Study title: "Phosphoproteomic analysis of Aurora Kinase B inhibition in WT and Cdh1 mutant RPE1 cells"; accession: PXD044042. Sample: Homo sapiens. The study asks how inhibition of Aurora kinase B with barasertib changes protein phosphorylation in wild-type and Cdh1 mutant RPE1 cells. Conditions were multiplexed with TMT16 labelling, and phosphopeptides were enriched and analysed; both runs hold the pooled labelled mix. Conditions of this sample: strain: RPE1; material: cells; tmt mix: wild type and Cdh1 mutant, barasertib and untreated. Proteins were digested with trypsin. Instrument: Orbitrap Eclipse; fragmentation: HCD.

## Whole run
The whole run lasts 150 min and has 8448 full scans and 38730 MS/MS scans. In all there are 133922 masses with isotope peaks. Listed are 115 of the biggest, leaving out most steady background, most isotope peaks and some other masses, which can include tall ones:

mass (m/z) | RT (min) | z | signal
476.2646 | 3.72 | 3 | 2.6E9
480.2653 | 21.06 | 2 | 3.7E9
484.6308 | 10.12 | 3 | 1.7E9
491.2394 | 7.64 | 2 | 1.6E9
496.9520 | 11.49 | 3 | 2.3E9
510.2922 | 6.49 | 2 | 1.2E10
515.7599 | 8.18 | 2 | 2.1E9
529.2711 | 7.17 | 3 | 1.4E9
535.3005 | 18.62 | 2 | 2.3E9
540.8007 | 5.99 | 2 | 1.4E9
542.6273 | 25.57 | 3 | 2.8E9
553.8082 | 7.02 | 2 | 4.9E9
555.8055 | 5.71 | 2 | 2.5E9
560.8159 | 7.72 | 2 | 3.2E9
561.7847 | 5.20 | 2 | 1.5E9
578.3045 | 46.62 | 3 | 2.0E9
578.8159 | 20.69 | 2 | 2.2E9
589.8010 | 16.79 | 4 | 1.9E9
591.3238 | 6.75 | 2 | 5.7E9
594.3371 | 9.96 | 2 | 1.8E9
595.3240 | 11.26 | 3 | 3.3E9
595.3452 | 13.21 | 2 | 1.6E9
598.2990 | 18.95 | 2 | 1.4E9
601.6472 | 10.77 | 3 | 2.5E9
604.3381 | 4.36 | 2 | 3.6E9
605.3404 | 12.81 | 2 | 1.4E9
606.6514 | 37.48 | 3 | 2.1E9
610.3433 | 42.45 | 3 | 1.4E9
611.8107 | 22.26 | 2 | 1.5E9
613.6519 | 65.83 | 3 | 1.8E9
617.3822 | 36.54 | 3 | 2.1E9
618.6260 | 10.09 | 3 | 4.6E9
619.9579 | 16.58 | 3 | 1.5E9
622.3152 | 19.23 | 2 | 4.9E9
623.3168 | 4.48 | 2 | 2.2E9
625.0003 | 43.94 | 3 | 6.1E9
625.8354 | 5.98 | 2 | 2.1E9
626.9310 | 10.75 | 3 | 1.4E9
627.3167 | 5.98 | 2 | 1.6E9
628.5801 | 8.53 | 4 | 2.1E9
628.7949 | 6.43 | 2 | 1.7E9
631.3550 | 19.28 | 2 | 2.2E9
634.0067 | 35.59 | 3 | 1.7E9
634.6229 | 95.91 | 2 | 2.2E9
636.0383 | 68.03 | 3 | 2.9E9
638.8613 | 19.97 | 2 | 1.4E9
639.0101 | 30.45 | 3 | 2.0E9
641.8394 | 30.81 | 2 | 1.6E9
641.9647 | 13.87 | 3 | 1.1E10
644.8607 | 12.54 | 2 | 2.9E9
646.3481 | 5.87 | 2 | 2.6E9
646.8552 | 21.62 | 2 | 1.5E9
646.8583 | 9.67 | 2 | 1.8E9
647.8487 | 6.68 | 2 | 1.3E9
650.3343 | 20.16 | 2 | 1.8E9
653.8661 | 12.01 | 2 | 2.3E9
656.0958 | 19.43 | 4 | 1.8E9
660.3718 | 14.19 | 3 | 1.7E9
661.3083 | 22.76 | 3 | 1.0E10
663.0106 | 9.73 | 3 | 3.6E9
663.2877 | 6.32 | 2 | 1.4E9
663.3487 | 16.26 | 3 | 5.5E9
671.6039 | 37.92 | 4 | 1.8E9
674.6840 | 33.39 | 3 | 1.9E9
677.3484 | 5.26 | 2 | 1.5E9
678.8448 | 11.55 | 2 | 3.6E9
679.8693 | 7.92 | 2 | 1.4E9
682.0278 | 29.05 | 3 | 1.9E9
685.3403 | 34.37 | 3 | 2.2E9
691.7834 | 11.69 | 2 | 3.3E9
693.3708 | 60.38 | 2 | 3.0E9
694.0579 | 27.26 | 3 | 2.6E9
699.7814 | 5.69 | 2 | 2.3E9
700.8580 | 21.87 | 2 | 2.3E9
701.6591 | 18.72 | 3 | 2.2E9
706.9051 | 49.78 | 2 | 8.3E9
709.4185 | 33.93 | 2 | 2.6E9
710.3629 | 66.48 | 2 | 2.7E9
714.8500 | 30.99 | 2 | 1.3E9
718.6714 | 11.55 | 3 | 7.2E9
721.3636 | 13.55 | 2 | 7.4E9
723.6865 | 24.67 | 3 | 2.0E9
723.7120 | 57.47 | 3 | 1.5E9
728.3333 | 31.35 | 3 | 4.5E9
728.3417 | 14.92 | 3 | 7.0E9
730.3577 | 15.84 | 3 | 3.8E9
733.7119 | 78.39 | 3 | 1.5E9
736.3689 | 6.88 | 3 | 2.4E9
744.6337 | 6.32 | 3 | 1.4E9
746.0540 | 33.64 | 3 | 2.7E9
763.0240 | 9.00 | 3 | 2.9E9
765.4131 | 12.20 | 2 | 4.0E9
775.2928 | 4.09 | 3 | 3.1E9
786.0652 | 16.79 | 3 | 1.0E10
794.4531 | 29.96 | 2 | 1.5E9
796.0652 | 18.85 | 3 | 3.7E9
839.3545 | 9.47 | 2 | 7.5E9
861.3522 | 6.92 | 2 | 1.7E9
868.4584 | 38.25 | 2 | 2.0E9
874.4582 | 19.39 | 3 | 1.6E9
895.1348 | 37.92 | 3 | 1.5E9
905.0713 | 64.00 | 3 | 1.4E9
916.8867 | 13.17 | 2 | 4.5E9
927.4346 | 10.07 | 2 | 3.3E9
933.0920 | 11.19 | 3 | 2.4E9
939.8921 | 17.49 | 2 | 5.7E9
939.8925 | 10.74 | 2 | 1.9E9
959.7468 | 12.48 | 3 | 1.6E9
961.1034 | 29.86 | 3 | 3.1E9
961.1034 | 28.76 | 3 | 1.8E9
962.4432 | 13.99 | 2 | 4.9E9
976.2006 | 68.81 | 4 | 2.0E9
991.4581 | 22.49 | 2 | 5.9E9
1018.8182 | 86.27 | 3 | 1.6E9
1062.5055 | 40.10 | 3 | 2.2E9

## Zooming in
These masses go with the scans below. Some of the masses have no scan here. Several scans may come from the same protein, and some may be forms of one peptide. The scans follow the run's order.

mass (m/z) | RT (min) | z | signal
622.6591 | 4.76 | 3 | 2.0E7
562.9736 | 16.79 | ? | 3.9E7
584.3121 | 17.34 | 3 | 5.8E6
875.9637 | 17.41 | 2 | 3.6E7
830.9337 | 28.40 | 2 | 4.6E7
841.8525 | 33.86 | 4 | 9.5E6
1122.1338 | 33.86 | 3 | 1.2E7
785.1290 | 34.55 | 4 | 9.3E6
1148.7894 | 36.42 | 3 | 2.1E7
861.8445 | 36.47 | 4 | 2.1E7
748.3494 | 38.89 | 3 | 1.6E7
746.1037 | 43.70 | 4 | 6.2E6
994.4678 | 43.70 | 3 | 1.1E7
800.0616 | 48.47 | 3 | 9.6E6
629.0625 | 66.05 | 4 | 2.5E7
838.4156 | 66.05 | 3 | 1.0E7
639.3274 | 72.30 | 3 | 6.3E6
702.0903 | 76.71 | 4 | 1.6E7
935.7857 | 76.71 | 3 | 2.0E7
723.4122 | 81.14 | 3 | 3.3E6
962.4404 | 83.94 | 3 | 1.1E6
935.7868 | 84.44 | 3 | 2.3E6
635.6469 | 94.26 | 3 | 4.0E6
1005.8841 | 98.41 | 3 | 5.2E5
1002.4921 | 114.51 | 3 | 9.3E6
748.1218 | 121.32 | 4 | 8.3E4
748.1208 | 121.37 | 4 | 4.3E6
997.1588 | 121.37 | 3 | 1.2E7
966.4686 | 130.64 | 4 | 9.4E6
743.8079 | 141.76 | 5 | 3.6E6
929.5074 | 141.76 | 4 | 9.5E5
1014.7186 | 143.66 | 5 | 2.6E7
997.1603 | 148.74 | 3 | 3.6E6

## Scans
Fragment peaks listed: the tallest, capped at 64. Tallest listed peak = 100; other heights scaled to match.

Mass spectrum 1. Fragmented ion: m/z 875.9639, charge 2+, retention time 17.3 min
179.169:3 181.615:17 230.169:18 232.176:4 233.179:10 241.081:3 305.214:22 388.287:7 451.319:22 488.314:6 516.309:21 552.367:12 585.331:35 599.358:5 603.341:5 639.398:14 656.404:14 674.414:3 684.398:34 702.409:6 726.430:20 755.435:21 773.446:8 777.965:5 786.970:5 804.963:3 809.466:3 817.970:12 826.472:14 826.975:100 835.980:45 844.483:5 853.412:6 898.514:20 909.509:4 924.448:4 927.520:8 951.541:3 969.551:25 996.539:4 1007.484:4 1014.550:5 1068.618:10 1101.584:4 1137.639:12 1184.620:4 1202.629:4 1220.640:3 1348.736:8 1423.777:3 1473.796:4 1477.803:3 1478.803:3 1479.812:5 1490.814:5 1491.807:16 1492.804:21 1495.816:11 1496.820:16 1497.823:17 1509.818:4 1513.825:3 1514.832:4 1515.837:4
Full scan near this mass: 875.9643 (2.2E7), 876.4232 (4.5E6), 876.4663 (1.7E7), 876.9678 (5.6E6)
Proposed sequence: (+304.21)-PNS(+79.97)VAATSSTK(+304.21) - 99%
Assignments: precursor-H3PO4++ (826.975) | b3-H3PO4 (585.331) | b4-H3PO4 (684.398) | y7 (969.551) | y1 (451.319) | tag ion (305.214) | b5-H3PO4 (755.435) | b2 (516.309) | y6 (898.514) | y4 (726.430) | y3 (639.398) | b6-H3PO4 (826.472) | y2 (552.367) | y9-H3PO4 (1137.639) | y8 (1068.618) | b7-H3PO4 (927.520) | b5 (853.412) | a2 (488.314) | b8-H3PO4 (1014.550) | b9-H3PO4 (1101.584) | b10-H3PO4 (1202.629) | b6 (924.448) | b7-H2O (1007.484) | y7-H2O (951.541) | y5-H2O (809.466)

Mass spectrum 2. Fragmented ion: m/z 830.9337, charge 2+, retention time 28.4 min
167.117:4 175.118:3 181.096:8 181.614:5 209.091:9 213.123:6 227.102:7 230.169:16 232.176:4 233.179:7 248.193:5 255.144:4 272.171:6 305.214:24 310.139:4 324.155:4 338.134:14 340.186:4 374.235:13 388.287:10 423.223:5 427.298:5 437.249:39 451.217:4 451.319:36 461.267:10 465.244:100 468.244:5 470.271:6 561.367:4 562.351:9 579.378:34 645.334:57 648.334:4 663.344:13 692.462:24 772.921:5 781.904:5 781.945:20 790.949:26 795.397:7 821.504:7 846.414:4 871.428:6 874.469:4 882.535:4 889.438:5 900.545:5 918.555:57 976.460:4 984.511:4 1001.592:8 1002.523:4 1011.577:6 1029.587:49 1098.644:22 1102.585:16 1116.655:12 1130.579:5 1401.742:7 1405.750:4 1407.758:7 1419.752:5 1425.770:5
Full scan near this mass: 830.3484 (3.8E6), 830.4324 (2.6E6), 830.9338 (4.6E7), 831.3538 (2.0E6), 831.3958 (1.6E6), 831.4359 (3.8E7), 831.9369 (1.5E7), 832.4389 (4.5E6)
Proposed sequence: (+304.21)-C(+57.02)PT(+79.97)PEIQK(+304.21) - 99%
Assignments: b1 (465.244) | b3-H3PO4 (645.334) | y5 (918.555) | a1 (437.249) | y1 (451.319) | y2 (579.378) | tag ion (305.214) | y3 (692.462) | y7-H3PO4 (1098.644) | precursor-H3PO4++ (781.945) | int(PE-H2O) (209.091) | y2-NH3 (562.351) | y6-H3PO4 (1001.592) | int(PE) (227.102) | y4 (821.504) | b5-H3PO4 (871.428) | int(PEIQ) (468.244) | y5-H2O (900.545) | b6-H3PO4 (984.511) | int(PEI) (340.186) | y2-H2O (561.367)

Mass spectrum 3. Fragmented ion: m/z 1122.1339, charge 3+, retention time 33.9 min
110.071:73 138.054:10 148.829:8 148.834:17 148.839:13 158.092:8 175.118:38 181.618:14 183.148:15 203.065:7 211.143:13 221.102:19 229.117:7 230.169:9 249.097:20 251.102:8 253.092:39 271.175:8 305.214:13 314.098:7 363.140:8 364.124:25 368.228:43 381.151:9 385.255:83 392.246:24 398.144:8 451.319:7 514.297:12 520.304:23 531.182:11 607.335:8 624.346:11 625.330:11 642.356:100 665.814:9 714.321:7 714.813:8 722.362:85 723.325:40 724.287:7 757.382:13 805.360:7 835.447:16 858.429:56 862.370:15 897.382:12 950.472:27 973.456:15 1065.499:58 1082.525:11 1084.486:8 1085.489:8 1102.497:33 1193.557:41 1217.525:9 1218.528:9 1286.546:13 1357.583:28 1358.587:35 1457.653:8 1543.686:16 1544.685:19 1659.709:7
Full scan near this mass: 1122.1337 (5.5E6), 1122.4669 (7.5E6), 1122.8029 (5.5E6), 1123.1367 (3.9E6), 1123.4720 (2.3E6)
Proposed sequence: (+304.21)-SQSDLDDQHDYDSVAS(+79.97)DEDTDQEPLR - 98%
Assignments: y5 (642.356) | b4 (722.362) | y3 (385.255) | Imm-H (110.071) | b7 (1065.499) | y7 (858.429) | y3-NH3 (368.228) | b8 (1193.557) | b10++ (723.325) | int(HD) (253.092) | y1 (175.118) | y12-H3PO4 isotope (1358.587) | y9 (1102.497) | y12-H3PO4 (1357.583) | b6 (950.472) | b1 (392.246) | b2 (520.304) | y14-H3PO4 isotope (1544.685) | b5 (835.447) | y14-H3PO4 (1543.686) | int(PL-CO) (183.148) | b12++ (862.370) | y8 (973.456) | tag ion (305.214) | y11-H3PO4 (1286.546) | y6 (757.382) | int(PL) (211.143) | y4 (514.297) | y5-NH3 (625.330) | int(HDYD) (531.182) | y5-H2O (624.346) | int(DQH) (381.151) | y10 isotope (1218.528) | y10 (1217.525) | b9++ (665.814) | b10-NH3++ (714.813) | y1-NH3 (158.092) | y9-H2O isotope (1085.489) | y9-H2O (1084.486) | y2-NH3 (271.175) | b3 (607.335) | int(DL) (229.117) | int(SD) (203.065) | b10-H2O++ (714.321)

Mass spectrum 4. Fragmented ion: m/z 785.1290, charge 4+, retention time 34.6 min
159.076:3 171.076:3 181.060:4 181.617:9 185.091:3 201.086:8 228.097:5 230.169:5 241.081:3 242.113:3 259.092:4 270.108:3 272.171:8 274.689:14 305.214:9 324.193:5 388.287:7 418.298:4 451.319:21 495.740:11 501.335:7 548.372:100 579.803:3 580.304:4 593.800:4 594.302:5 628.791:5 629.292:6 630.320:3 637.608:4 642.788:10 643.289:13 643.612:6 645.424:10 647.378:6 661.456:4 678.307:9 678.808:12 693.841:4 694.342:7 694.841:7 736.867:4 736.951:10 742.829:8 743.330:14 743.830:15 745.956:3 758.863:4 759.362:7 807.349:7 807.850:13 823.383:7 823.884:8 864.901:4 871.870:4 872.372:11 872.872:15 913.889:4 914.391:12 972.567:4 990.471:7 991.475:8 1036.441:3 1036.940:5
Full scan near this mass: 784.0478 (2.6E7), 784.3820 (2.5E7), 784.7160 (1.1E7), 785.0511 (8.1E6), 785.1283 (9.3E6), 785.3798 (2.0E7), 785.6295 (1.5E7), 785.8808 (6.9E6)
Proposed sequence: (+304.21)-RADNC(+57.02)S(+79.97)PVAEEETTGSAESTLPK(+304.21) - 90%
Assignments: y2 (548.372) | y1 (451.319) | b10++ 2nd isotope (743.830) | b10++ isotope (743.330) | y2++ (274.689) | b8++ isotope (643.289) | b11++ isotope (807.850) | b9++ isotope (678.808) | b6-H3PO4++ (495.740) | b8++ (642.788) | tag ion (305.214) | b9++ (678.307) | b10++ (742.829) | b6-H3PO4 isotope (991.475) | int(AE) (201.086) | b11++ (807.349) | b6-H3PO4 (990.471) | b10-H3PO4++ 2nd isotope (694.841) | b10-H3PO4++ isotope (694.342) | b3 (647.378) | b8-H3PO4++ isotope (594.302) | b3++ (324.193) | b13-NH3++ (913.889) | int(EE) (259.092) | y3 (661.456) | b10-H3PO4++ (693.841) | b8-H3PO4++ (593.800) | b12++ (871.870) | int(EE-H2O) (241.081) | int(TG) (159.076)

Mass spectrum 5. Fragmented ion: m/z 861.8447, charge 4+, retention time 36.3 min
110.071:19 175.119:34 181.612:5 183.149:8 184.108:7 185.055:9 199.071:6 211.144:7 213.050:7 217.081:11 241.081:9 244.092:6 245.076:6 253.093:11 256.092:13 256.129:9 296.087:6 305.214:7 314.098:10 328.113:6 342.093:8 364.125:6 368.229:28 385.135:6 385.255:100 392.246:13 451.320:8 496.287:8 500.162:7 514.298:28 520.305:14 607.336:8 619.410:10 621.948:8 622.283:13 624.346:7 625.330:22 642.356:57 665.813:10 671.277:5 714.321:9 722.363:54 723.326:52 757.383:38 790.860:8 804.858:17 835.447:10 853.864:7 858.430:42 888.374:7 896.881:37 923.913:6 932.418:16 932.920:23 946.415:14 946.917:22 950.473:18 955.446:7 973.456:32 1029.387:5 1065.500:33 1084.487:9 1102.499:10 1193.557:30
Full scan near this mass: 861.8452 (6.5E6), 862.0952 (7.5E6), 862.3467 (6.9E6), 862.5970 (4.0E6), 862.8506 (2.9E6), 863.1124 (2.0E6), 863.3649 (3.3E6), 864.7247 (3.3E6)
Against scan 3, this peptide measures about 79.97 Da heavier. Recurring here: scan 3's y1, y3, y4, y5, y6, y7, y8 and y9.
Proposed sequence: (+304.21)-SQSDLDDQHDYDS(+79.97)VAS(+79.97)DEDTDQEPLR - 99%
Assignments: y3 (385.255) | y5 (642.356) | b4 (722.363) | b10++ (723.326) | y7 (858.430) | y6 (757.383) | b13-H3PO4++ (896.881) | y1 (175.119) | b7 (1065.500) | y8 (973.456) | b8 (1193.557) | y4 (514.298) | y3-NH3 (368.229) | b14-H3PO4++ isotope (946.917) | y5-NH3 (625.330) | Imm-H (110.071) | b6 (950.473) | b11++ (804.858) | b2 (520.305) | b14-H3PO4++ (946.415) | b1 (392.246) | int(HD) (253.093) | int(DT) (217.081) | b5 (835.447) | y9 (1102.499) | b9++ (665.813) | y9-H2O (1084.487) | b10-H2O++ (714.321) | b3 (607.336) | int(PL-CO) (183.149) | y4-H2O (496.287) | y8-H2O (955.446) | int(PL) (211.144) | y5-H2O (624.346) | tag ion (305.214) | b12-NH3++ (853.864) | int(DE) (245.076) | int(DT-H2O) (199.071) | int(DQ) (244.092)

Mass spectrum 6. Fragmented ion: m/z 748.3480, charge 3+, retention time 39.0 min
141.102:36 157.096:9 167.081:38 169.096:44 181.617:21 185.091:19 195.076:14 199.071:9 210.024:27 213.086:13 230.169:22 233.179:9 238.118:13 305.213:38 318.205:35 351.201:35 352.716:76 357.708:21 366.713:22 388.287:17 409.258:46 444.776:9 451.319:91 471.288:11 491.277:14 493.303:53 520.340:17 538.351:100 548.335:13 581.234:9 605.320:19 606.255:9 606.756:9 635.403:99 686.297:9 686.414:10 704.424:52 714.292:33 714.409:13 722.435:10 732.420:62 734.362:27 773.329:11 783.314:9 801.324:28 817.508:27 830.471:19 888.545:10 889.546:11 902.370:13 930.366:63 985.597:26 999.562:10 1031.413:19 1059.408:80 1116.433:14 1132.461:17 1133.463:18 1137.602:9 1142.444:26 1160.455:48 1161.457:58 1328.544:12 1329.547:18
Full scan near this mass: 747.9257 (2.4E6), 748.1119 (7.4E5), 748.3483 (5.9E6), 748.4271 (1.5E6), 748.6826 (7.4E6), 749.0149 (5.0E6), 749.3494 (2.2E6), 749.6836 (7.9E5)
Proposed sequence: (+304.21)-ADNEPSC(+57.02)S(+79.97)PAAQELLTR - 65%; or (+304.21)-ADNEPS(+79.97)C(+57.02)SPAAQELLTR - 20%
The site of the modification is ambiguous.
Assignments (first sequence): tag ion (305.213) | b4 (734.362) | y7 (830.471) | b3 (605.320) | b2 (491.277)

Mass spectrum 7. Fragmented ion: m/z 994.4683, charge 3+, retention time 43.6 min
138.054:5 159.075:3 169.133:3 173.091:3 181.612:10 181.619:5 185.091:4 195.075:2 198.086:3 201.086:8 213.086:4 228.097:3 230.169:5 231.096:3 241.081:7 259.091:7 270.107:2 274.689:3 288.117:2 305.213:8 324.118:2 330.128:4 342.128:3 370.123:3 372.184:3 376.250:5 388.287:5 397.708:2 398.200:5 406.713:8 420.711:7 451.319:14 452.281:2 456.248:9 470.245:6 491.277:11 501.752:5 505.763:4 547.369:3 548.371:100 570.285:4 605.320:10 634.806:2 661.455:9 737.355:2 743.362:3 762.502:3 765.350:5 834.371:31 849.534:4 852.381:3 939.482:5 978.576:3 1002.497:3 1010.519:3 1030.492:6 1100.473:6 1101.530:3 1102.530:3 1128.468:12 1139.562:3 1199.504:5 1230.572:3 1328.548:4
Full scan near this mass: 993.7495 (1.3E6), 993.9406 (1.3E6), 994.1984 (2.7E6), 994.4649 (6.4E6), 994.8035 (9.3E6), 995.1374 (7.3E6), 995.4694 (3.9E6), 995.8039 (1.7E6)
Compared with scan 4, this peptide measures about 156.10 Da lighter. Recurring here: that scan's y1, y2, y2++ and y3. Shifted by that mass: that scan's b3 to 491.277 (b2 here).
Proposed sequence: (+304.21)-ADNC(+57.02)S(+79.97)PVAEEETTGSAESTLPK(+304.21) - 99%
Assignments: y2 (548.371) | b5-H3PO4 (834.371) | y1 (451.319) | b7 (1128.468) | b2 (491.277) | b3 (605.320) | y3 (661.455) | int(AE) (201.086) | tag ion (305.213) | int(EE-H2O) (241.081) | int(EE) (259.091) | b7-H3PO4 (1030.492) | a7 (1100.473) | b8 (1199.504) | b4 (765.350) | b1 (376.250) | y5 (849.534) | int(AEE) (330.128) | b9 (1328.548) | int(ET-H2O) (213.086) | b8-H3PO4 isotope (1102.530) | y4 (762.502) | int(TG) (159.075) | b9-H3PO4 (1230.572) | int(ET) (231.096) | b8-H3PO4 (1101.530) | y2++ (274.689) | y6 (978.576) | int(AE-CO) (173.091) | a4 (737.355) | int(SAE) (288.117) | int(SAE-H2O) (270.107)

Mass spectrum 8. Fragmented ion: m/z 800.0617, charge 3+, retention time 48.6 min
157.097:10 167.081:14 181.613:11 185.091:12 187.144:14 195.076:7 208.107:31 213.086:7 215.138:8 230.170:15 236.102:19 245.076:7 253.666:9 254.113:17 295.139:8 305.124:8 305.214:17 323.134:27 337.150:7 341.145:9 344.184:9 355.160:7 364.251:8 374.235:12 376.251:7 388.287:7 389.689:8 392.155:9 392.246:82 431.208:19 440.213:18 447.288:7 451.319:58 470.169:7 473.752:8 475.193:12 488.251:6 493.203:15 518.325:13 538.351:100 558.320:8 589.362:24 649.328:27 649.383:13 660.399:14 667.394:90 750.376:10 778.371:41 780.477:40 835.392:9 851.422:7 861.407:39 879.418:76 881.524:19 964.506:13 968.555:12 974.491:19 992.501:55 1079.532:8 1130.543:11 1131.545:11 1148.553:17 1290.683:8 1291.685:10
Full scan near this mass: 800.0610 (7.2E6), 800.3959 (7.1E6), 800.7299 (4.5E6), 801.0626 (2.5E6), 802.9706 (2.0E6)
Proposed sequence: (+304.21)-SPC(+57.02)ETISS(+79.97)PSSTLESK(+304.21) - 85%; or (+304.21)-SPC(+57.02)ETISSPS(+79.97)STLESK(+304.21) - 10%
The site of the modification is ambiguous.
Assignments (first sequence): y2 (538.351) | y3 (667.394) | b1 (392.246) | b5 (879.418) | y1 (451.319) | b6 (992.501) | b4 (778.371) | y4 (780.477) | b5-H2O (861.407) | b3 (649.328) | y5 (881.524) | b6-H2O (974.491) | b8-H3PO4 (1148.553) | tag ion (305.214) | int(PS-H2O) (167.081) | int(TI-CO) (187.144) | a6 (964.506) | y3-H2O (649.383) | y6 (968.555) | int(PS) (185.091) | a4 (750.376) | int(PS-CO) (157.097) | a1 (364.251) | b7 (1079.532) | int(TI) (215.138) | a5 (851.422)

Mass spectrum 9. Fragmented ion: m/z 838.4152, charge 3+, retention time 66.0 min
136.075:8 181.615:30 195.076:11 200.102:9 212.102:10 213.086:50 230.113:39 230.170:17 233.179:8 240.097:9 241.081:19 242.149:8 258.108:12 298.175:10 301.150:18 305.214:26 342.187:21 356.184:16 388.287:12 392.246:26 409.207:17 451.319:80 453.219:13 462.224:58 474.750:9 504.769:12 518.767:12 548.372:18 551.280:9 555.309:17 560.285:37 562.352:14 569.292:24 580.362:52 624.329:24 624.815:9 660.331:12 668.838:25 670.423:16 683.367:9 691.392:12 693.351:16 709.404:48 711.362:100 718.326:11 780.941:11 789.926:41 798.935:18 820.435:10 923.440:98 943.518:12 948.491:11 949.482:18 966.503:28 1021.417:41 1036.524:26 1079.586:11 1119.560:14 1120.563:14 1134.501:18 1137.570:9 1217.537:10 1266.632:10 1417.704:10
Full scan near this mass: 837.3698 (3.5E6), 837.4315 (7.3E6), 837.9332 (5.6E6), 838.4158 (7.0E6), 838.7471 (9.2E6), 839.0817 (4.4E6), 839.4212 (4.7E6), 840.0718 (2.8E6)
Proposed sequence: (+304.21)-SYSS(+79.97)PDITQAIQEEEK(+304.21) - 55%; or (+304.21)-SYS(+79.97)SPDITQAIQEEEK(+304.21) - 45%
The site of the modification is ambiguous.
Assignments (first sequence): b4-H3PO4 (711.362) | b6-H3PO4 (923.440) | y1 (451.319) | y2 (580.362) | int(PD) (213.086) | y3 (709.404) | b6 (1021.417) | int(TQ) (230.113) | y5 (966.503) | b1 (392.246) | tag ion (305.214) | b7-H3PO4 (1036.524) | b3-H2O (624.329) | int(TQA) (301.150) | y5-NH3 (949.482) | b7 (1134.501) | b2 (555.309) | y2-H2O (562.352) | int(QE) (258.108) | y3-H2O (691.392) | y5-H2O (948.491) | y6 (1079.586) | y4-H2O (820.435) | int(TQ-H2O) (212.102) | b8-H2O (1217.537) | int(QA) (200.102) | int(QE-H2O) (240.097) | y5-H2O++ (474.750) | b8-H3PO4 (1137.570) | int(IQ) (242.149) | Imm-Y (136.075)

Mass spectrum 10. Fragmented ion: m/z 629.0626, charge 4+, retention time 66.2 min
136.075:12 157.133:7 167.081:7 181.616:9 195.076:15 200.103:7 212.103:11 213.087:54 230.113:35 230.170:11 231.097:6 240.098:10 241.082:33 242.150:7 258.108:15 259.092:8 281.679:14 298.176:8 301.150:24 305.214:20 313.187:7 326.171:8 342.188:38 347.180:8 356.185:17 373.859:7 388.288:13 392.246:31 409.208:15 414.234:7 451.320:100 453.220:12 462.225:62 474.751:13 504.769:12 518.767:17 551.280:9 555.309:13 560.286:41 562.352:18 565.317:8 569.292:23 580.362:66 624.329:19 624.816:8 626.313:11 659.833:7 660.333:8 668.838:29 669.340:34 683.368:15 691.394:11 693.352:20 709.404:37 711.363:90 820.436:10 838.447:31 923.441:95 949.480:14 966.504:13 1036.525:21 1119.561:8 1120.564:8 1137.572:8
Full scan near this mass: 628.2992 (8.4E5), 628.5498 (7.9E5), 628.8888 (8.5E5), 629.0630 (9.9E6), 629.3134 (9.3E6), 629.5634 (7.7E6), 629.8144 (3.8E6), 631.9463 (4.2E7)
Proposed sequence: (+304.21)-SYSS(+79.97)PDITQAIQEEEK(+304.21) - 50%; or (+304.21)-SYS(+79.97)SPDITQAIQEEEK(+304.21) - 50%
The site of the modification is ambiguous.
Assignments (first sequence): y1 (451.320) | b6-H3PO4 (923.441) | b4-H3PO4 (711.363) | y2 (580.362) | int(PD) (213.087) | y3 (709.404) | int(TQ) (230.113) | int(EE-H2O) (241.082) | y4 (838.447) | b1 (392.246) | int(TQA) (301.150) | b7-H3PO4 (1036.525) | tag ion (305.214) | b3-H2O (624.329) | y2-H2O (562.352) | int(QE) (258.108) | y2-H2O++ (281.679) | y5-NH3 (949.480) | y5 (966.504) | b2 (555.309) | y5-H2O++ (474.751) | Imm-Y (136.075) | y3-H2O (691.394) | int(TQ-H2O) (212.103) | int(PDITQA) (626.313) | y4-H2O (820.436) | int(QE-H2O) (240.098) | int(PDI) (326.171) | int(EE) (259.092) | b8-H3PO4 (1137.572) | int(IQ) (242.150) | int(QAI) (313.187) | int(ITQA) (414.234) | int(QA) (200.103) | int(EE-CO) (231.097)

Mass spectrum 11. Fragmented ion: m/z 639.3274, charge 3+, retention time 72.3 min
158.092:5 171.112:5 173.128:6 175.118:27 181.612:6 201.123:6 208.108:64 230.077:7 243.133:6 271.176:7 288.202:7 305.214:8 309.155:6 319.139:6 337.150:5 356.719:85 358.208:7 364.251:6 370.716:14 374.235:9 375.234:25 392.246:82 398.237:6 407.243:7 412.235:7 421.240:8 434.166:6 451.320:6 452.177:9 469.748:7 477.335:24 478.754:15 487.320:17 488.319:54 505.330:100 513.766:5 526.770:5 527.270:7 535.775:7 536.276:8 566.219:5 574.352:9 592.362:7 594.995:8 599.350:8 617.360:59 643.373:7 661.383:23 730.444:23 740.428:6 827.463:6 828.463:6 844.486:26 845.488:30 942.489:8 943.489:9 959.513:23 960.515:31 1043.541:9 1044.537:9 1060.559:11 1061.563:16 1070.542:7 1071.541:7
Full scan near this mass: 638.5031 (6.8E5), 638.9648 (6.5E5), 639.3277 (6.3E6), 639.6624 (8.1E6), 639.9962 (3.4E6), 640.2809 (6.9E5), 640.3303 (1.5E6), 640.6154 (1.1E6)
Proposed sequence: (+304.21)-SLSS(+79.97)PTDNLELSLR - 95%
Assignments: b2 (505.330) | y6-H2O++ (356.719) | b1 (392.246) | y5 (617.360) | y4 (488.319) | y1 (175.118) | y7 (844.486) | y3 (375.234) | a2 (477.335) | y6 (730.444) | y8 (959.513) | b4-H3PO4 (661.383) | b2-H2O (487.320) | y9 (1060.559) | y8-NH3 isotope (943.489) | y9-NH3 isotope (1044.537) | b3-H2O (574.352) | y9-NH3 (1043.541) | y5-H2O (599.350) | y8-NH3 (942.489) | tag ion (305.214) | y2-NH3 (271.176) | b3 (592.362) | y2 (288.202) | int(DN) (230.077) | y3-NH3 (358.208) | int(LS-CO) (173.128) | int(LS) (201.123) | y7-NH3 isotope (828.463) | y7-NH3 (827.463) | int(LE) (243.133) | a1 (364.251) | y1-NH3 (158.092)

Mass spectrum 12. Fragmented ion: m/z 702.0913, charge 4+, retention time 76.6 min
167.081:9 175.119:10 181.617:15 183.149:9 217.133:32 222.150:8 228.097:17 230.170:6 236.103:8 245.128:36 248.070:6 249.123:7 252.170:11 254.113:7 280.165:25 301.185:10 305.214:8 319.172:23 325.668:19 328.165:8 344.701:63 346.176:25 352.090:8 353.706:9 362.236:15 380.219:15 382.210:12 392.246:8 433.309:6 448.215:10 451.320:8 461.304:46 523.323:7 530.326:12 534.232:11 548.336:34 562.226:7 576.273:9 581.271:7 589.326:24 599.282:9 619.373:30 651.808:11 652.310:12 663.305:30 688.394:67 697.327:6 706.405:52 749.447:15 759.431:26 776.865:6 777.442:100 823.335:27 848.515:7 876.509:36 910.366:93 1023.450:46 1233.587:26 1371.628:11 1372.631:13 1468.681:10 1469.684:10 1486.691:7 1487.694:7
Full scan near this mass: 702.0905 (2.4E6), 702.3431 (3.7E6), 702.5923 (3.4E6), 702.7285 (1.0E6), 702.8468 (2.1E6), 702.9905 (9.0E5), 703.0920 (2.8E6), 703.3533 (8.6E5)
Proposed sequence: (+304.21)-GVSASAVPFTPSS(+79.97)PLLSC(+57.02)SQEGSR - 85%; or (+304.21)-GVSASAVPFT(+79.97)PSSPLLSC(+57.02)SQEGSR - 10%
The site of the modification is ambiguous.
Assignments (first sequence): b6 (777.442) | y8 (910.366) | b5-H2O (688.394) | b5 (706.405) | b2 (461.304) | y9 (1023.450) | b7 (876.509) | int(PF) (245.128) | b3 (548.336) | int(PF-CO) (217.133) | y6 (663.305) | b4 (619.373) | y7 (823.335) | b6-H2O (759.431) | y11 (1233.587) | int(PFT) (346.176) | y3 (319.172) | a6 (749.447) | b1 (362.236) | b3-H2O (530.326) | y12-H3PO4++ isotope (652.310) | y12-H3PO4++ (651.808) | y1 (175.119) | y4 (448.215) | y5 (576.273) | int(PFT-H2O) (328.165) | tag ion (305.214) | int(PSS(+79.97)) (352.090) | int(FT) (249.123) | y14-H3PO4 isotope (1487.694) | y14-H3PO4 (1486.691) | int(PSS(+79.97)PL) (562.226) | a7 (848.515) | a2 (433.309) | int(SC(+57.02)) (248.070)

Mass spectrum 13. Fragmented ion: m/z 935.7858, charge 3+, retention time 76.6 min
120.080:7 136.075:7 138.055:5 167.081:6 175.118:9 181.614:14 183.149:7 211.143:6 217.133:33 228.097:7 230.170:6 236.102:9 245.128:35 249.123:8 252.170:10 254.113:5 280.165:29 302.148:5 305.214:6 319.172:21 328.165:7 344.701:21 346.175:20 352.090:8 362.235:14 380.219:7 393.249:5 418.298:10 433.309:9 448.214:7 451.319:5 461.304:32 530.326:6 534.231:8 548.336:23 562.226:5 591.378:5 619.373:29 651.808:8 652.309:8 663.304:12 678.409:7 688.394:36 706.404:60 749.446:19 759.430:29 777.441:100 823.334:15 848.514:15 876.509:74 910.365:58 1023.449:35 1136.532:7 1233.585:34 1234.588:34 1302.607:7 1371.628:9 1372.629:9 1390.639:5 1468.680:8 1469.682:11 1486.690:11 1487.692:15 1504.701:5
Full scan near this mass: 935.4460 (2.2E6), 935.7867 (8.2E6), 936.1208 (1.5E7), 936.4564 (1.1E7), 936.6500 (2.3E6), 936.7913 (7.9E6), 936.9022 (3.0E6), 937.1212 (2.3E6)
The same neutral mass as scan 12, in a different charge state and at about the same time. A modification may sit on another residue here, which would move the fragments between the two sites. Recurring here: scan 12's y1, y3, y4, y6, y7, y8, y9 and y11.
Proposed sequence: (+304.21)-GVSASAVPFT(+79.97)PSSPLLSC(+57.02)SQEGSR - 55%; or (+304.21)-GVSASAVPFTPSS(+79.97)PLLSC(+57.02)SQEGSR - 40%
The site of the modification is ambiguous.
Assignments (first sequence): b6 (777.441) | b7 (876.509) | b5 (706.404) | y8 (910.365) | b5-H2O (688.394) | y9 (1023.449) | int(PF) (245.128) | y11 isotope (1234.588) | y11 (1233.585) | int(PF-CO) (217.133) | b2 (461.304) | b4 (619.373) | b6-H2O (759.430) | b3 (548.336) | y3 (319.172) | a6 (749.446) | y14-H2O isotope (1487.692) | y7 (823.334) | a7 (848.514) | b1 (362.235) | y6 (663.304) | y14-H2O (1486.690) | y1 (175.118) | a2 (433.309) | y12-H2O++ isotope (652.309) | y12-H2O++ (651.808) | int(PL-CO) (183.149) | y10 (1136.532) | y12-H2O (1302.607) | Imm-F (120.080) | y4 (448.214) | a5 (678.409) | b3-H2O (530.326) | int(PL) (211.143) | tag ion (305.214) | y3-NH3 (302.148) | y14 (1504.701) | a4 (591.378)

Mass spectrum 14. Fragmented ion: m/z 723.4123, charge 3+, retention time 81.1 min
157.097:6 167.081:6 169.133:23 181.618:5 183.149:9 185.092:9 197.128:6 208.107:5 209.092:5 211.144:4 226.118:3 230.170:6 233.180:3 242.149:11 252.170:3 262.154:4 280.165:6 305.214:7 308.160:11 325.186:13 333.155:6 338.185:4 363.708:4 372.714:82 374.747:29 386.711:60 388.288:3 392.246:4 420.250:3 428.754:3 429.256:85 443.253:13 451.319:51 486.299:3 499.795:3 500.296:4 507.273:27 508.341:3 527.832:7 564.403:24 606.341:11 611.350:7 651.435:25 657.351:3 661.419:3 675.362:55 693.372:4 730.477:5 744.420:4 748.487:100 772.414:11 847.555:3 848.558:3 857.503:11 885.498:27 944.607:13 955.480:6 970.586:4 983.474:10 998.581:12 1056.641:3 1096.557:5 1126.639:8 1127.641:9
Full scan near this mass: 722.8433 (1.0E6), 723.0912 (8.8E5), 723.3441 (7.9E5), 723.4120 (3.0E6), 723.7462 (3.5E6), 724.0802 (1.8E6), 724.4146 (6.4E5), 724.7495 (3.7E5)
Proposed sequence: (+304.21)-SDVS(+79.97)PIIQPVPSIK(+304.21) - 99%
Assignments: y4 (748.487) | b4-H3PO4 (675.362) | y1 (451.319) | y4++ (374.747) | b6-H3PO4 (885.498) | b2 (507.273) | y3 (651.435) | y2 (564.403) | int(PV-CO) (169.133) | int(QPV) (325.186) | y6 (944.607) | b7-H3PO4 (998.581) | b3 (606.341) | b5-H3PO4 (772.414) | int(IQ) (242.149) | b6 (983.474) | int(PS) (185.092) | int(PI-CO) (183.149) | b8-H3PO4 isotope (1127.641) | b8-H3PO4 (1126.639) | y7-H2O++ (527.832) | tag ion (305.214) | int(PS-CO) (157.097) | a6 (955.480) | int(PS-H2O) (167.081) | int(PV) (197.128) | b7 (1096.557) | y4-H2O (730.477) | b1 (392.246) | int(PI) (211.144) | y5 isotope (848.558) | y5 (847.555) | int(QP) (226.118)

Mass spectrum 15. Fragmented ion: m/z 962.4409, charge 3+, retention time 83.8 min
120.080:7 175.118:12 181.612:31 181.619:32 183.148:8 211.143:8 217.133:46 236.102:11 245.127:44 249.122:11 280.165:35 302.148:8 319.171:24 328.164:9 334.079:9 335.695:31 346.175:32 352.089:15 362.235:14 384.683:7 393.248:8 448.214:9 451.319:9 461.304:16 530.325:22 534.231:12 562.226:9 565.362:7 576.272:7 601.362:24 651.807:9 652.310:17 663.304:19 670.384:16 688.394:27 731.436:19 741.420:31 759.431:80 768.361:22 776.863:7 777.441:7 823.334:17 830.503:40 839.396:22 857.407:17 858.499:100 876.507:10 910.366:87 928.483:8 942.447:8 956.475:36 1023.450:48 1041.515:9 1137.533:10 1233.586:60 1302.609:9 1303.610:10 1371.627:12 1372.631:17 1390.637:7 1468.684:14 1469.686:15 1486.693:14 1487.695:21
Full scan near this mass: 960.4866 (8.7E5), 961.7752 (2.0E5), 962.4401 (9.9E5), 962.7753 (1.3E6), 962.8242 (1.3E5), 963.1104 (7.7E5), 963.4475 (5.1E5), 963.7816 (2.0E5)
Against scan 12, this peptide measures about 79.96 Da heavier. Recurring here: scan 12's y3, y4, y5, y6, y7, y8, y9 and y11. Moved by the same mass: scan 12's b6 to 857.407, b7 to 956.475.
Proposed sequence: (+304.21)-GVS(+79.97)ASAVPFTPSS(+79.97)PLLSC(+57.02)SQEGSR - 90%; or (+304.21)-GVS(+79.97)ASAVPFT(+79.97)PSSPLLSC(+57.02)SQEGSR - 5%
The site of the modification is ambiguous.
Assignments (first sequence): b7-H3PO4 (858.499) | y8 (910.366) | b6-H3PO4 (759.431) | y11 (1233.586) | y9 (1023.450) | int(PF-CO) (217.133) | int(PF) (245.127) | b7 (956.475) | int(PFT) (346.175) | b5-H3PO4 (688.394) | y3 (319.171) | b4-H3PO4 (601.362) | b5-H2O (768.361) | b6-H2O (839.396) | b3-H3PO4 (530.325) | y14-H3PO4 isotope (1487.695) | y6 (663.304) | y7 (823.334) | b6 (857.407) | b2 (461.304) | int(PSS(+79.97)) (352.089) | b1 (362.235) | y14-H3PO4 (1486.693) | y1 (175.118) | int(FT) (249.122) | y12-H3PO4 isotope (1303.610) | y12-H3PO4++ (651.807) | int(PFT-H2O) (328.164) | int(PSS(+79.97)PL) (562.226) | y4 (448.214) | int(PSS(+79.97)-H2O) (334.079) | y12-H3PO4 (1302.609) | a7 (928.483) | int(PL-CO) (183.148) | int(PL) (211.143) | y3-NH3 (302.148) | y5 (576.272) | Imm-F (120.080)

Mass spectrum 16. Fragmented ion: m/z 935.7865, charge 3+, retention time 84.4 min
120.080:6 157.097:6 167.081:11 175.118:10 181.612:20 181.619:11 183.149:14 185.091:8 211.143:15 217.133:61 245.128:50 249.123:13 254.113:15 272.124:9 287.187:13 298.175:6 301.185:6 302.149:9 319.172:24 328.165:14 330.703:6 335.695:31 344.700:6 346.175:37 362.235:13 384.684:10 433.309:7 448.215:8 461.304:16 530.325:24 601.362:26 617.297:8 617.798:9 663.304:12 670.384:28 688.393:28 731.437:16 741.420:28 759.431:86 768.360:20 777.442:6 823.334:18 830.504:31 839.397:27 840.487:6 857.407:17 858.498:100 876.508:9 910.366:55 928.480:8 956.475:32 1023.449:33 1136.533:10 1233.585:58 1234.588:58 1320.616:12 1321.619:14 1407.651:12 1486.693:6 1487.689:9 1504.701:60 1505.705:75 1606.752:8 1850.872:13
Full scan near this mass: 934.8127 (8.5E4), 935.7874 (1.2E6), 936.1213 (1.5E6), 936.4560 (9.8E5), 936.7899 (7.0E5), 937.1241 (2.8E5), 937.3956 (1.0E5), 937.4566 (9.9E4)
The same neutral mass as scan 12, in a different charge state, but 8 min later. A modification may sit on another residue here, which would move the fragments between the two sites. Recurring here: that scan's y1, y3, y4, y6, y7, y8, y9 and y11.
Proposed sequence: (+304.21)-GVS(+79.97)ASAVPFTPSSPLLSC(+57.02)SQEGSR - 99%
Assignments: b7-H3PO4 (858.498) | b6-H3PO4 (759.431) | y14 isotope (1505.705) | int(PF-CO) (217.133) | y14 (1504.701) | y11 isotope (1234.588) | y11 (1233.585) | y8 (910.366) | int(PF) (245.128) | int(PFT) (346.175) | y9 (1023.449) | b7 (956.475) | b5-H3PO4 (688.393) | b6-H2O (839.397) | b4-H3PO4 (601.362) | b3-H3PO4 (530.325) | y3 (319.172) | b5-H2O (768.360) | y7 (823.334) | b6 (857.407) | b2 (461.304) | int(PL) (211.143) | int(PSS-H2O) (254.113) | int(PFT-H2O) (328.165) | int(PL-CO) (183.149) | y12 isotope (1321.619) | b1 (362.235) | int(FT) (249.123) | y12 (1320.616) | y6 (663.304) | y13 (1407.651) | int(PS-H2O) (167.081) | y1 (175.118) | y10 (1136.533) | y14-NH3 (1487.689) | y11++ isotope (617.798) | y3-NH3 (302.149) | int(PSS) (272.124) | y4 (448.215) | y11++ (617.297) | a7 (928.480) | int(PS) (185.091) | a2 (433.309) | Imm-F (120.080) | int(SPL) (298.175) | y14-H2O (1486.693) | int(PS-CO) (157.097)

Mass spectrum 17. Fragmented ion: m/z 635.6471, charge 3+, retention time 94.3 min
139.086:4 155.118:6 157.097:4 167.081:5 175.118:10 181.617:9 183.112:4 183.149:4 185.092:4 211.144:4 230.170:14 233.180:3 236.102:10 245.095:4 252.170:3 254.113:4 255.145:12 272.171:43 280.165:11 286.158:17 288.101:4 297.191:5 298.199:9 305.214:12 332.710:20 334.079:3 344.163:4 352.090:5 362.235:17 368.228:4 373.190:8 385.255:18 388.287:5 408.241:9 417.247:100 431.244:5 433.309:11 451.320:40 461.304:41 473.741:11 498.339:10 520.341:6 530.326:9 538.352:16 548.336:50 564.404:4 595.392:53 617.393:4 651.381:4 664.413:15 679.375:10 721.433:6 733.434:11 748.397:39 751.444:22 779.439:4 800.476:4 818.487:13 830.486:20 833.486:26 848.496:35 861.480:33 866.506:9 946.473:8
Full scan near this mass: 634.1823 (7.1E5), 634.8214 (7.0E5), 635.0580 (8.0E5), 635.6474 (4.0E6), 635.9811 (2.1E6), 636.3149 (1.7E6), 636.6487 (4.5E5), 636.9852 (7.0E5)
Proposed sequence: (+304.21)-GVSMS(+79.97)LPSS(+79.97)PLLPR - 99%
Assignments: y5 (595.392) | b3 (548.336) | y2 (272.171) | b2 (461.304) | b5-H3PO4 (748.397) | y8-H3PO4 (848.496) | b6-H3PO4 (861.480) | y7-H3PO4 (751.444) | y6-H3PO4++ (332.710) | y3 (385.255) | b1 (362.235) | y6-H3PO4 (664.413) | y2-NH3 (255.145) | tag ion (305.214) | a2 (433.309) | y8++ (473.741) | b4 (679.375) | y1 (175.118) | y4 (498.339) | b3-H2O (530.326) | y5++ (298.199) | y8 (946.473) | a3 (520.341) | int(PSS(+79.97)) (352.090) | int(PS-H2O) (167.081) | int(PS-CO) (157.097) | int(LP) (211.144) | int(LP-CO) (183.149) | y3-NH3 (368.228) | a4 (651.381) | int(PS) (185.092) | int(PSS(+79.97)-H2O) (334.079)

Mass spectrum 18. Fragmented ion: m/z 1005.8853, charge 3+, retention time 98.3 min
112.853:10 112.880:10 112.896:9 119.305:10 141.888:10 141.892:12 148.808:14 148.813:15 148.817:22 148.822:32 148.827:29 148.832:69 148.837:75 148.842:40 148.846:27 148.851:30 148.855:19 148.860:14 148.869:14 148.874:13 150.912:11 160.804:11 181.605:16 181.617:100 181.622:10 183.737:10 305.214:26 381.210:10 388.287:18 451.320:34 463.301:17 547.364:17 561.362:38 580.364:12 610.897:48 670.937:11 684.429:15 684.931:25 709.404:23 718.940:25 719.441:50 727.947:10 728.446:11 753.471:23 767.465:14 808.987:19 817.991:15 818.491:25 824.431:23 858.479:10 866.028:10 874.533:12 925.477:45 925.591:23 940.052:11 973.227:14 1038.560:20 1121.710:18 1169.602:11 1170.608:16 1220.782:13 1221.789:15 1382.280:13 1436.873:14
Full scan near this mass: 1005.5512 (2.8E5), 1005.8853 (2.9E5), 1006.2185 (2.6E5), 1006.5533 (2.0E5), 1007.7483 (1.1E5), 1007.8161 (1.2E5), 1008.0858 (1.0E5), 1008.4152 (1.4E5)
Proposed sequence: (+304.21)-STK(+304.21)PVVFS(+79.97)PTLMLTDEEK(+304.21) picked at isotope +1 - 95%
Assignments: b8-H3PO4++ isotope (719.441) | b6++ (610.897) | y5 (925.477) | b5++ (561.362) | y1 (451.320) | tag ion (305.214) | b8-H3PO4++ (718.940) | b10-H3PO4++ isotope (818.491) | b7++ isotope (684.931) | y4 (824.431) | y3 (709.404) | b3 (925.591) | y6 (1038.560) | b5 (1121.710) | b3++ (463.301) | y7 isotope (1170.608) | b7++ (684.429) | b10-H3PO4++ (817.991) | b6 isotope (1221.789) | b9-H3PO4++ (767.465) | b8-H3PO4 (1436.873) | b6 (1220.782) | b11-H3PO4++ (874.533) | y2 (580.364) | y7 (1169.602) | b12-H3PO4++ (940.052)

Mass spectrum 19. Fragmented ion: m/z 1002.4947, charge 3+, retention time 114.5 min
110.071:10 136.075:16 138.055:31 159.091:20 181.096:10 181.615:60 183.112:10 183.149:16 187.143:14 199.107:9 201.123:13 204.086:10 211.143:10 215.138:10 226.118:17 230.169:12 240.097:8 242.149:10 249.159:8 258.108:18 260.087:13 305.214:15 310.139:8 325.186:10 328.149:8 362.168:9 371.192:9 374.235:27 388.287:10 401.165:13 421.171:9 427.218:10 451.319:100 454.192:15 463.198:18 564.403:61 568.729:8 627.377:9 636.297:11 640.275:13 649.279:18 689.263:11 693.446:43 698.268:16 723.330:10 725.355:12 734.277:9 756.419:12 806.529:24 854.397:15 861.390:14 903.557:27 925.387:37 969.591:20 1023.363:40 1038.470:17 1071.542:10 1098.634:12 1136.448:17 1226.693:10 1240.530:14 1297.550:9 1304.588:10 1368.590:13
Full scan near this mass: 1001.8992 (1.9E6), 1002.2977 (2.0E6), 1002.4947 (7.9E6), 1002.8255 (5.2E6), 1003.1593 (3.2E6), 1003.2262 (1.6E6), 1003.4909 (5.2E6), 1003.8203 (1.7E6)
Proposed sequence: (+304.21)-S(+79.97)M(+15.99)DSSDLSDGAVTLQEYLELK(+304.21) - 90%
Assignments: y1 (451.319) | y2 (564.403) | y3 (693.446) | b6 (1023.363) | b6-H3PO4 (925.387) | y4 (806.529) | y5 (969.591) | int(QE) (258.108) | b7-H3PO4 (1038.470) | b7 (1136.448) | Imm-Y (136.075) | tag ion (305.214) | b9-H3PO4 (1240.530) | int(TL-CO) (187.143) | int(LS) (201.123) | int(SDG) (260.087) | b11-H3PO4 (1368.590) | y6 (1098.634) | b3-H3PO4 (636.297) | int(LS-H2O) (183.112) | y7 (1226.693) | int(LQ) (242.149) | b4-H3PO4 (723.330) | int(TL) (215.138) | b10-H3PO4 (1297.550) | int(LQE) (371.192) | b3 (734.277) | int(QEY) (421.171) | int(QE-H2O) (240.097)

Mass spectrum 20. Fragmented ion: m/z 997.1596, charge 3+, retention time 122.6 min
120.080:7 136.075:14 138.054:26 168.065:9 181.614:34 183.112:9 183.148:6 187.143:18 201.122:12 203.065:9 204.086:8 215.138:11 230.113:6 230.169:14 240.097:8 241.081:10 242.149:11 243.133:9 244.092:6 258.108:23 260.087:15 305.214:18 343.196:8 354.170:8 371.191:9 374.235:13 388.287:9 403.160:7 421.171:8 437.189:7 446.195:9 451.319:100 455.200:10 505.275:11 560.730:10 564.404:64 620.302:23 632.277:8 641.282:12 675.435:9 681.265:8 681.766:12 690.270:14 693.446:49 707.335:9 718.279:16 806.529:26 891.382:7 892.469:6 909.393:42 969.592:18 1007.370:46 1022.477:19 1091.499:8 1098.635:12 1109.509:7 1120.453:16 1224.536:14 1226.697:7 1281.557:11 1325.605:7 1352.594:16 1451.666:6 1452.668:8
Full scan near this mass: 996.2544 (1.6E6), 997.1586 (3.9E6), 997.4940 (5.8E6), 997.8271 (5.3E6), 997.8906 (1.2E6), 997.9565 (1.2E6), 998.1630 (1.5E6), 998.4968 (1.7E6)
Compared with scan 19, this peptide measures about 16.01 Da lighter. Recurring here: that scan's y1, y2, y3, y4, y5, y6 and y7. Shifted by that mass: scan 19's b3 to 718.279, b6 to 1007.370, b7 to 1120.453.
Proposed sequence: (+304.21)-S(+79.97)MDSSDLSDGAVTLQEYLELK(+304.21) - 99%
Assignments: y1 (451.319) | y2 (564.404) | y3 (693.446) | b6 (1007.370) | b6-H3PO4 (909.393) | y4 (806.529) | b3-H3PO4 (620.302) | int(QE) (258.108) | b7-H3PO4 (1022.477) | y5 (969.592) | int(TL-CO) (187.143) | tag ion (305.214) | b11-H3PO4 (1352.594) | b7 (1120.453) | b3 (718.279) | int(SDG) (260.087) | Imm-Y (136.075) | b9-H3PO4 (1224.536) | y6 (1098.635) | int(LS) (201.122) | b2-H3PO4 (505.275) | int(TL) (215.138) | b10-H3PO4 (1281.557) | int(LQ) (242.149) | b4-H3PO4 (707.335) | int(DS) (203.065) | int(LS-H2O) (183.112) | int(LE) (243.133) | y3-H2O (675.435) | int(LQE) (371.191) | b12-H3PO4 isotope (1452.668) | int(QEY) (421.171) | int(QE-H2O) (240.097) | int(TLQ) (343.196) | int(QEY-H2O) (403.160) | b8-H3PO4 (1109.509) | y7 (1226.697) | int(DGA) (244.092) | b12-H3PO4 (1451.666) | int(QE-CO) (230.113)

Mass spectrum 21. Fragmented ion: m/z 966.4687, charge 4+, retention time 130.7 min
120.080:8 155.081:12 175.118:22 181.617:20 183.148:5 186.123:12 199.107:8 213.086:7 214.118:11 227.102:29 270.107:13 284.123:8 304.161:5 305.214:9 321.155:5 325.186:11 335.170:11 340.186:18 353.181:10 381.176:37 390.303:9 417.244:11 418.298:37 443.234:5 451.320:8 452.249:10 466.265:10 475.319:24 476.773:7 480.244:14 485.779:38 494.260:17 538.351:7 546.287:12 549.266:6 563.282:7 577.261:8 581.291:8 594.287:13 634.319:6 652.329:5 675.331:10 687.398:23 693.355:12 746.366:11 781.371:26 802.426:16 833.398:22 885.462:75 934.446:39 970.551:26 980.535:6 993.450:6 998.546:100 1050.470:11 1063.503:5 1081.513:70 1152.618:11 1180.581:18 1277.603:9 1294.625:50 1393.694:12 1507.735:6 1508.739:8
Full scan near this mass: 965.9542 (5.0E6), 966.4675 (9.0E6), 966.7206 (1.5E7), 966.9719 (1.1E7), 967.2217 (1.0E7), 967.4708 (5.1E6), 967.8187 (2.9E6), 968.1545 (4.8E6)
Proposed sequence: (+304.21)-LGPDDT(+79.97)LPGPELSAEPDGPLNVNVFTSAEELER - 99%
Assignments: b7-H3PO4 (998.546) | b6-H3PO4 (885.462) | y9 (1081.513) | y11 (1294.625) | y8 (934.446) | int(PGPE) (381.176) | b1 (418.298) | int(PE) (227.102) | b2 (475.319) | b4 (687.398) | y7 (833.398) | y1 (175.118) | int(PEL) (340.186) | y10 (1180.581) | int(PGPEL) (494.260) | b5 (802.426) | int(PDGPL) (480.244) | int(GPD) (270.107) | int(PDGPLN) (594.287) | int(GP) (155.081) | y12 (1393.694) | y4 (546.287) | int(NV-CO) (186.123) | int(NV) (214.118) | int(PLN) (325.186) | y6 (746.366) | y3 (417.244) | b9-H3PO4 (1152.618) | y5 (675.331) | y11-NH3 (1277.603) | tag ion (305.214) | a1 (390.303) | int(GPE) (284.123) | int(PGPELS) (581.291) | y13 isotope (1508.739) | Imm-F (120.080) | int(PE-CO) (199.107) | int(PD) (213.086) | y13 (1507.735) | y2 (304.161) | y9-H2O (1063.503)

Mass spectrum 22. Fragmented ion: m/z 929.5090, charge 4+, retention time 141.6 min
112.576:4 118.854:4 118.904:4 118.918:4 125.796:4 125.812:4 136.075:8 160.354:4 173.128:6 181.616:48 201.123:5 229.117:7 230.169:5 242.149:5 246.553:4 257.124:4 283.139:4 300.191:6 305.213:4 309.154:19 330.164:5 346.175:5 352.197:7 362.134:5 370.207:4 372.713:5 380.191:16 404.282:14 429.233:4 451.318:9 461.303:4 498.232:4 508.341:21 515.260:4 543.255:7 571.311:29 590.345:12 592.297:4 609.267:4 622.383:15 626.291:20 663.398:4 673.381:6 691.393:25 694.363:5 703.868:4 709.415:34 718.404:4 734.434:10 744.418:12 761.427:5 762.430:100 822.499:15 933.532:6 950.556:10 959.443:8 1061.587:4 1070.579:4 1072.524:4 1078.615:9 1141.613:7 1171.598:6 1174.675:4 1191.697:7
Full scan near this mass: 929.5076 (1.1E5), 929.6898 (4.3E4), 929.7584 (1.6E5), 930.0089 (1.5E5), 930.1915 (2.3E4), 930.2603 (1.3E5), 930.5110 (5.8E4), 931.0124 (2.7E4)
Proposed sequence: (+304.21)-VGETAPPNAYTVTDLVEYSIVIQQLSNGK(+304.21) - 99%
Assignments: b5 (762.430) | y4 (709.415) | b4 (691.393) | y2 (508.341) | int(PPN) (309.154) | int(APPN) (380.191) | y3 (622.383) | y5 (822.499) | b1 (404.282) | b5-H2O (744.418) | b3 (590.345) | a5 (734.434) | y6 (950.556) | y7 (1078.615) | y1 (451.318) | Imm-Y (136.075) | b9 (1141.613) | int(PPNAY) (543.255) | y8 (1191.697) | int(DL) (229.117) | b4-H2O (673.381) | y6-NH3 (933.532) | int(SIV) (300.191) | int(TV-CO) (173.128) | int(TV) (201.123) | int(IQ) (242.149) | int(TDL) (330.164) | int(PNA) (283.139) | b8 (1070.579) | a4 (663.398) | tag ion (305.213) | y8-NH3 (1174.675) | int(IQQ) (370.207) | int(VTDL) (429.233) | y7-NH3 (1061.587) | int(QQ) (257.124) | b2 (461.303)

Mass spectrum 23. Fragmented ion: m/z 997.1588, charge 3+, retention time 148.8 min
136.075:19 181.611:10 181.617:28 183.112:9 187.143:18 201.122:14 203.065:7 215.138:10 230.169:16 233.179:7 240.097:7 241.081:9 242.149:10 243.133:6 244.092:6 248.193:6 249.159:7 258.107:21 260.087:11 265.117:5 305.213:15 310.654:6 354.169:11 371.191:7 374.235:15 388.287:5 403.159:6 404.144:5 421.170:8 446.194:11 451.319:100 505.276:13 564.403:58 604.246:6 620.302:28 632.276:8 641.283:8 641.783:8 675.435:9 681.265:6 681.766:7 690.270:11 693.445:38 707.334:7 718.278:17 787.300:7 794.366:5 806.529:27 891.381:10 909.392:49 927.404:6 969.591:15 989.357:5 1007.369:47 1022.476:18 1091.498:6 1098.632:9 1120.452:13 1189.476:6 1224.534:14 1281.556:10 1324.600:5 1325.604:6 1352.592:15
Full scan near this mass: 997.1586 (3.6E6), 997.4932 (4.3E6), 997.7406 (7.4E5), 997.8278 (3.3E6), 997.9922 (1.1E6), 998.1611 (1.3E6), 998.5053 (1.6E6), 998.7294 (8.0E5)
The same precursor as scan 20, but 26 min later. Shared peaks include that scan's b6, b7, y1, y2, y3, y4, y5 and y6.
Proposed sequence: (+304.21)-S(+79.97)MDSSDLSDGAVTLQEYLELK(+304.21) - 99%
Assignments: y1 (451.319) | y2 (564.403) | b6-H3PO4 (909.392) | b6 (1007.369) | y3 (693.445) | b3-H3PO4 (620.302) | y4 (806.529) | int(QE) (258.107) | Imm-Y (136.075) | int(TL-CO) (187.143) | b7-H3PO4 (1022.476) | b3 (718.278) | tag ion (305.213) | y5 (969.591) | b11-H3PO4 (1352.592) | b9-H3PO4 (1224.534) | int(LS) (201.122) | b7 (1120.452) | b2-H3PO4 (505.276) | int(SDG) (260.087) | int(TL) (215.138) | b10-H3PO4 (1281.556) | int(LQ) (242.149) | y6 (1098.632) | y3-H2O (675.435) | int(LS-H2O) (183.112) | int(QEY) (421.170) | b4-H3PO4 (707.334) | b4-H2O (787.300) | int(DS) (203.065) | int(QE-H2O) (240.097) | int(LQE) (371.191) | int(QEY-H2O) (403.159) | b8-H2O (1189.476) | int(LE) (243.133) | int(DGA) (244.092) | b5-H3PO4 (794.366) | b6-H2O (989.357)

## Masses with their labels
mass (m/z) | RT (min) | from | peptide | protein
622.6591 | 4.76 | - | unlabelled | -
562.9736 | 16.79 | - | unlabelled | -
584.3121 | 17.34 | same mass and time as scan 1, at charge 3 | (+304.21)-PNS(+79.97)VAATSSTK(+304.21) | TANC1
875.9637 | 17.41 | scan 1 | (+304.21)-PNS(+79.97)VAATSSTK(+304.21) | TANC1
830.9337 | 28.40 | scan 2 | (+304.21)-C(+57.02)PT(+79.97)PEIQK(+304.21) | USP8
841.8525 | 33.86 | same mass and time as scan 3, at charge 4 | (+304.21)-SQSDLDDQHDYDSVAS(+79.97)DEDTDQEPLR | GIT1
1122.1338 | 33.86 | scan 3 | (+304.21)-SQSDLDDQHDYDSVAS(+79.97)DEDTDQEPLR | GIT1
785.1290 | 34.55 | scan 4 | (+304.21)-RADNC(+57.02)S(+79.97)PVAEEETTGSAESTLPK(+304.21) | TANC1
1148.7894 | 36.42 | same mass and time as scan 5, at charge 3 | (+304.21)-SQSDLDDQHDYDS(+79.97)VAS(+79.97)DEDTDQEPLR | GIT1
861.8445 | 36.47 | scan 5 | (+304.21)-SQSDLDDQHDYDS(+79.97)VAS(+79.97)DEDTDQEPLR | GIT1
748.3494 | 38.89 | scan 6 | (+304.21)-ADNEPSC(+57.02)S(+79.97)PAAQELLTR (site uncertain) | TANC1
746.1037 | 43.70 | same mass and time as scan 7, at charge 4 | (+304.21)-ADNC(+57.02)S(+79.97)PVAEEETTGSAESTLPK(+304.21) | TANC1
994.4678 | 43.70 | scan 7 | (+304.21)-ADNC(+57.02)S(+79.97)PVAEEETTGSAESTLPK(+304.21) | TANC1
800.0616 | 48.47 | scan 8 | (+304.21)-SPC(+57.02)ETISS(+79.97)PSSTLESK(+304.21) (site uncertain) | TANC1
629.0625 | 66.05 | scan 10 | (+304.21)-SYSS(+79.97)PDITQAIQEEEK(+304.21) (site uncertain) | USP8
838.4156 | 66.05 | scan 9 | (+304.21)-SYSS(+79.97)PDITQAIQEEEK(+304.21) (site uncertain) | USP8
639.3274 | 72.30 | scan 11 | (+304.21)-SLSS(+79.97)PTDNLELSLR | GIT1
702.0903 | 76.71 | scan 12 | (+304.21)-GVSASAVPFTPSS(+79.97)PLLSC(+57.02)SQEGSR (site uncertain) | GIT1
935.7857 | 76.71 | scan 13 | (+304.21)-GVSASAVPFT(+79.97)PSSPLLSC(+57.02)SQEGSR (site uncertain) | GIT1
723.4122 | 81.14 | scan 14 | (+304.21)-SDVS(+79.97)PIIQPVPSIK(+304.21) | USP8
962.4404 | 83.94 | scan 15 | (+304.21)-GVS(+79.97)ASAVPFTPSS(+79.97)PLLSC(+57.02)SQEGSR (site uncertain) | GIT1
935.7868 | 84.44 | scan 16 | (+304.21)-GVS(+79.97)ASAVPFTPSSPLLSC(+57.02)SQEGSR | GIT1
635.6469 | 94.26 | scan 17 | (+304.21)-GVSMS(+79.97)LPSS(+79.97)PLLPR | TANC1
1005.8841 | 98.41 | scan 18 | (+304.21)-STK(+304.21)PVVFS(+79.97)PTLMLTDEEK(+304.21) picked at isotope +1 | USP8
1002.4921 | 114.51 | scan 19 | (+304.21)-S(+79.97)M(+15.99)DSSDLSDGAVTLQEYLELK(+304.21) | GIT1
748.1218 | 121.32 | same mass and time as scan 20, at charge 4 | (+304.21)-S(+79.97)MDSSDLSDGAVTLQEYLELK(+304.21) | GIT1
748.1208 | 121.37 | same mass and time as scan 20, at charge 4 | (+304.21)-S(+79.97)MDSSDLSDGAVTLQEYLELK(+304.21) | GIT1
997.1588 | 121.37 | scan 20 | (+304.21)-S(+79.97)MDSSDLSDGAVTLQEYLELK(+304.21) | GIT1
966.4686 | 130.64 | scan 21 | (+304.21)-LGPDDT(+79.97)LPGPELSAEPDGPLNVNVFTSAEELER | EVA1B
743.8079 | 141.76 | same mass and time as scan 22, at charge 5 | (+304.21)-VGETAPPNAYTVTDLVEYSIVIQQLSNGK(+304.21) | DDOST
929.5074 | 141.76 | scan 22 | (+304.21)-VGETAPPNAYTVTDLVEYSIVIQQLSNGK(+304.21) | DDOST
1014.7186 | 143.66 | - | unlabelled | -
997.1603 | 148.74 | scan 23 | (+304.21)-S(+79.97)MDSSDLSDGAVTLQEYLELK(+304.21) | GIT1

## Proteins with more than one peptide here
- Scans 1, 4, 6, 7, 8 and 17: 6 peptides of Protein TANC1 (TANC1, Q9C0D5). These scans cover residues 59-72, 125-141, 207-222, 265-287 and 311-321 of its 1861 residues.
- Scans 2, 9, 10, 14 and 18: 4 peptides of Ubiquitin carboxyl-terminal hydrolase 8 (USP8, P40818). These scans cover residues 389-402, 445-462, 575-582 and 716-731 of its 1118 residues.
- Scans 3, 5, 11, 12, 13, 15, 16, 19, 20 and 23: 4 peptides of ARF GTPase-activating protein GIT1 (GIT1, Q9Y2X7). These scans cover residues 359-398, 410-430 and 559-582 of its 761 residues.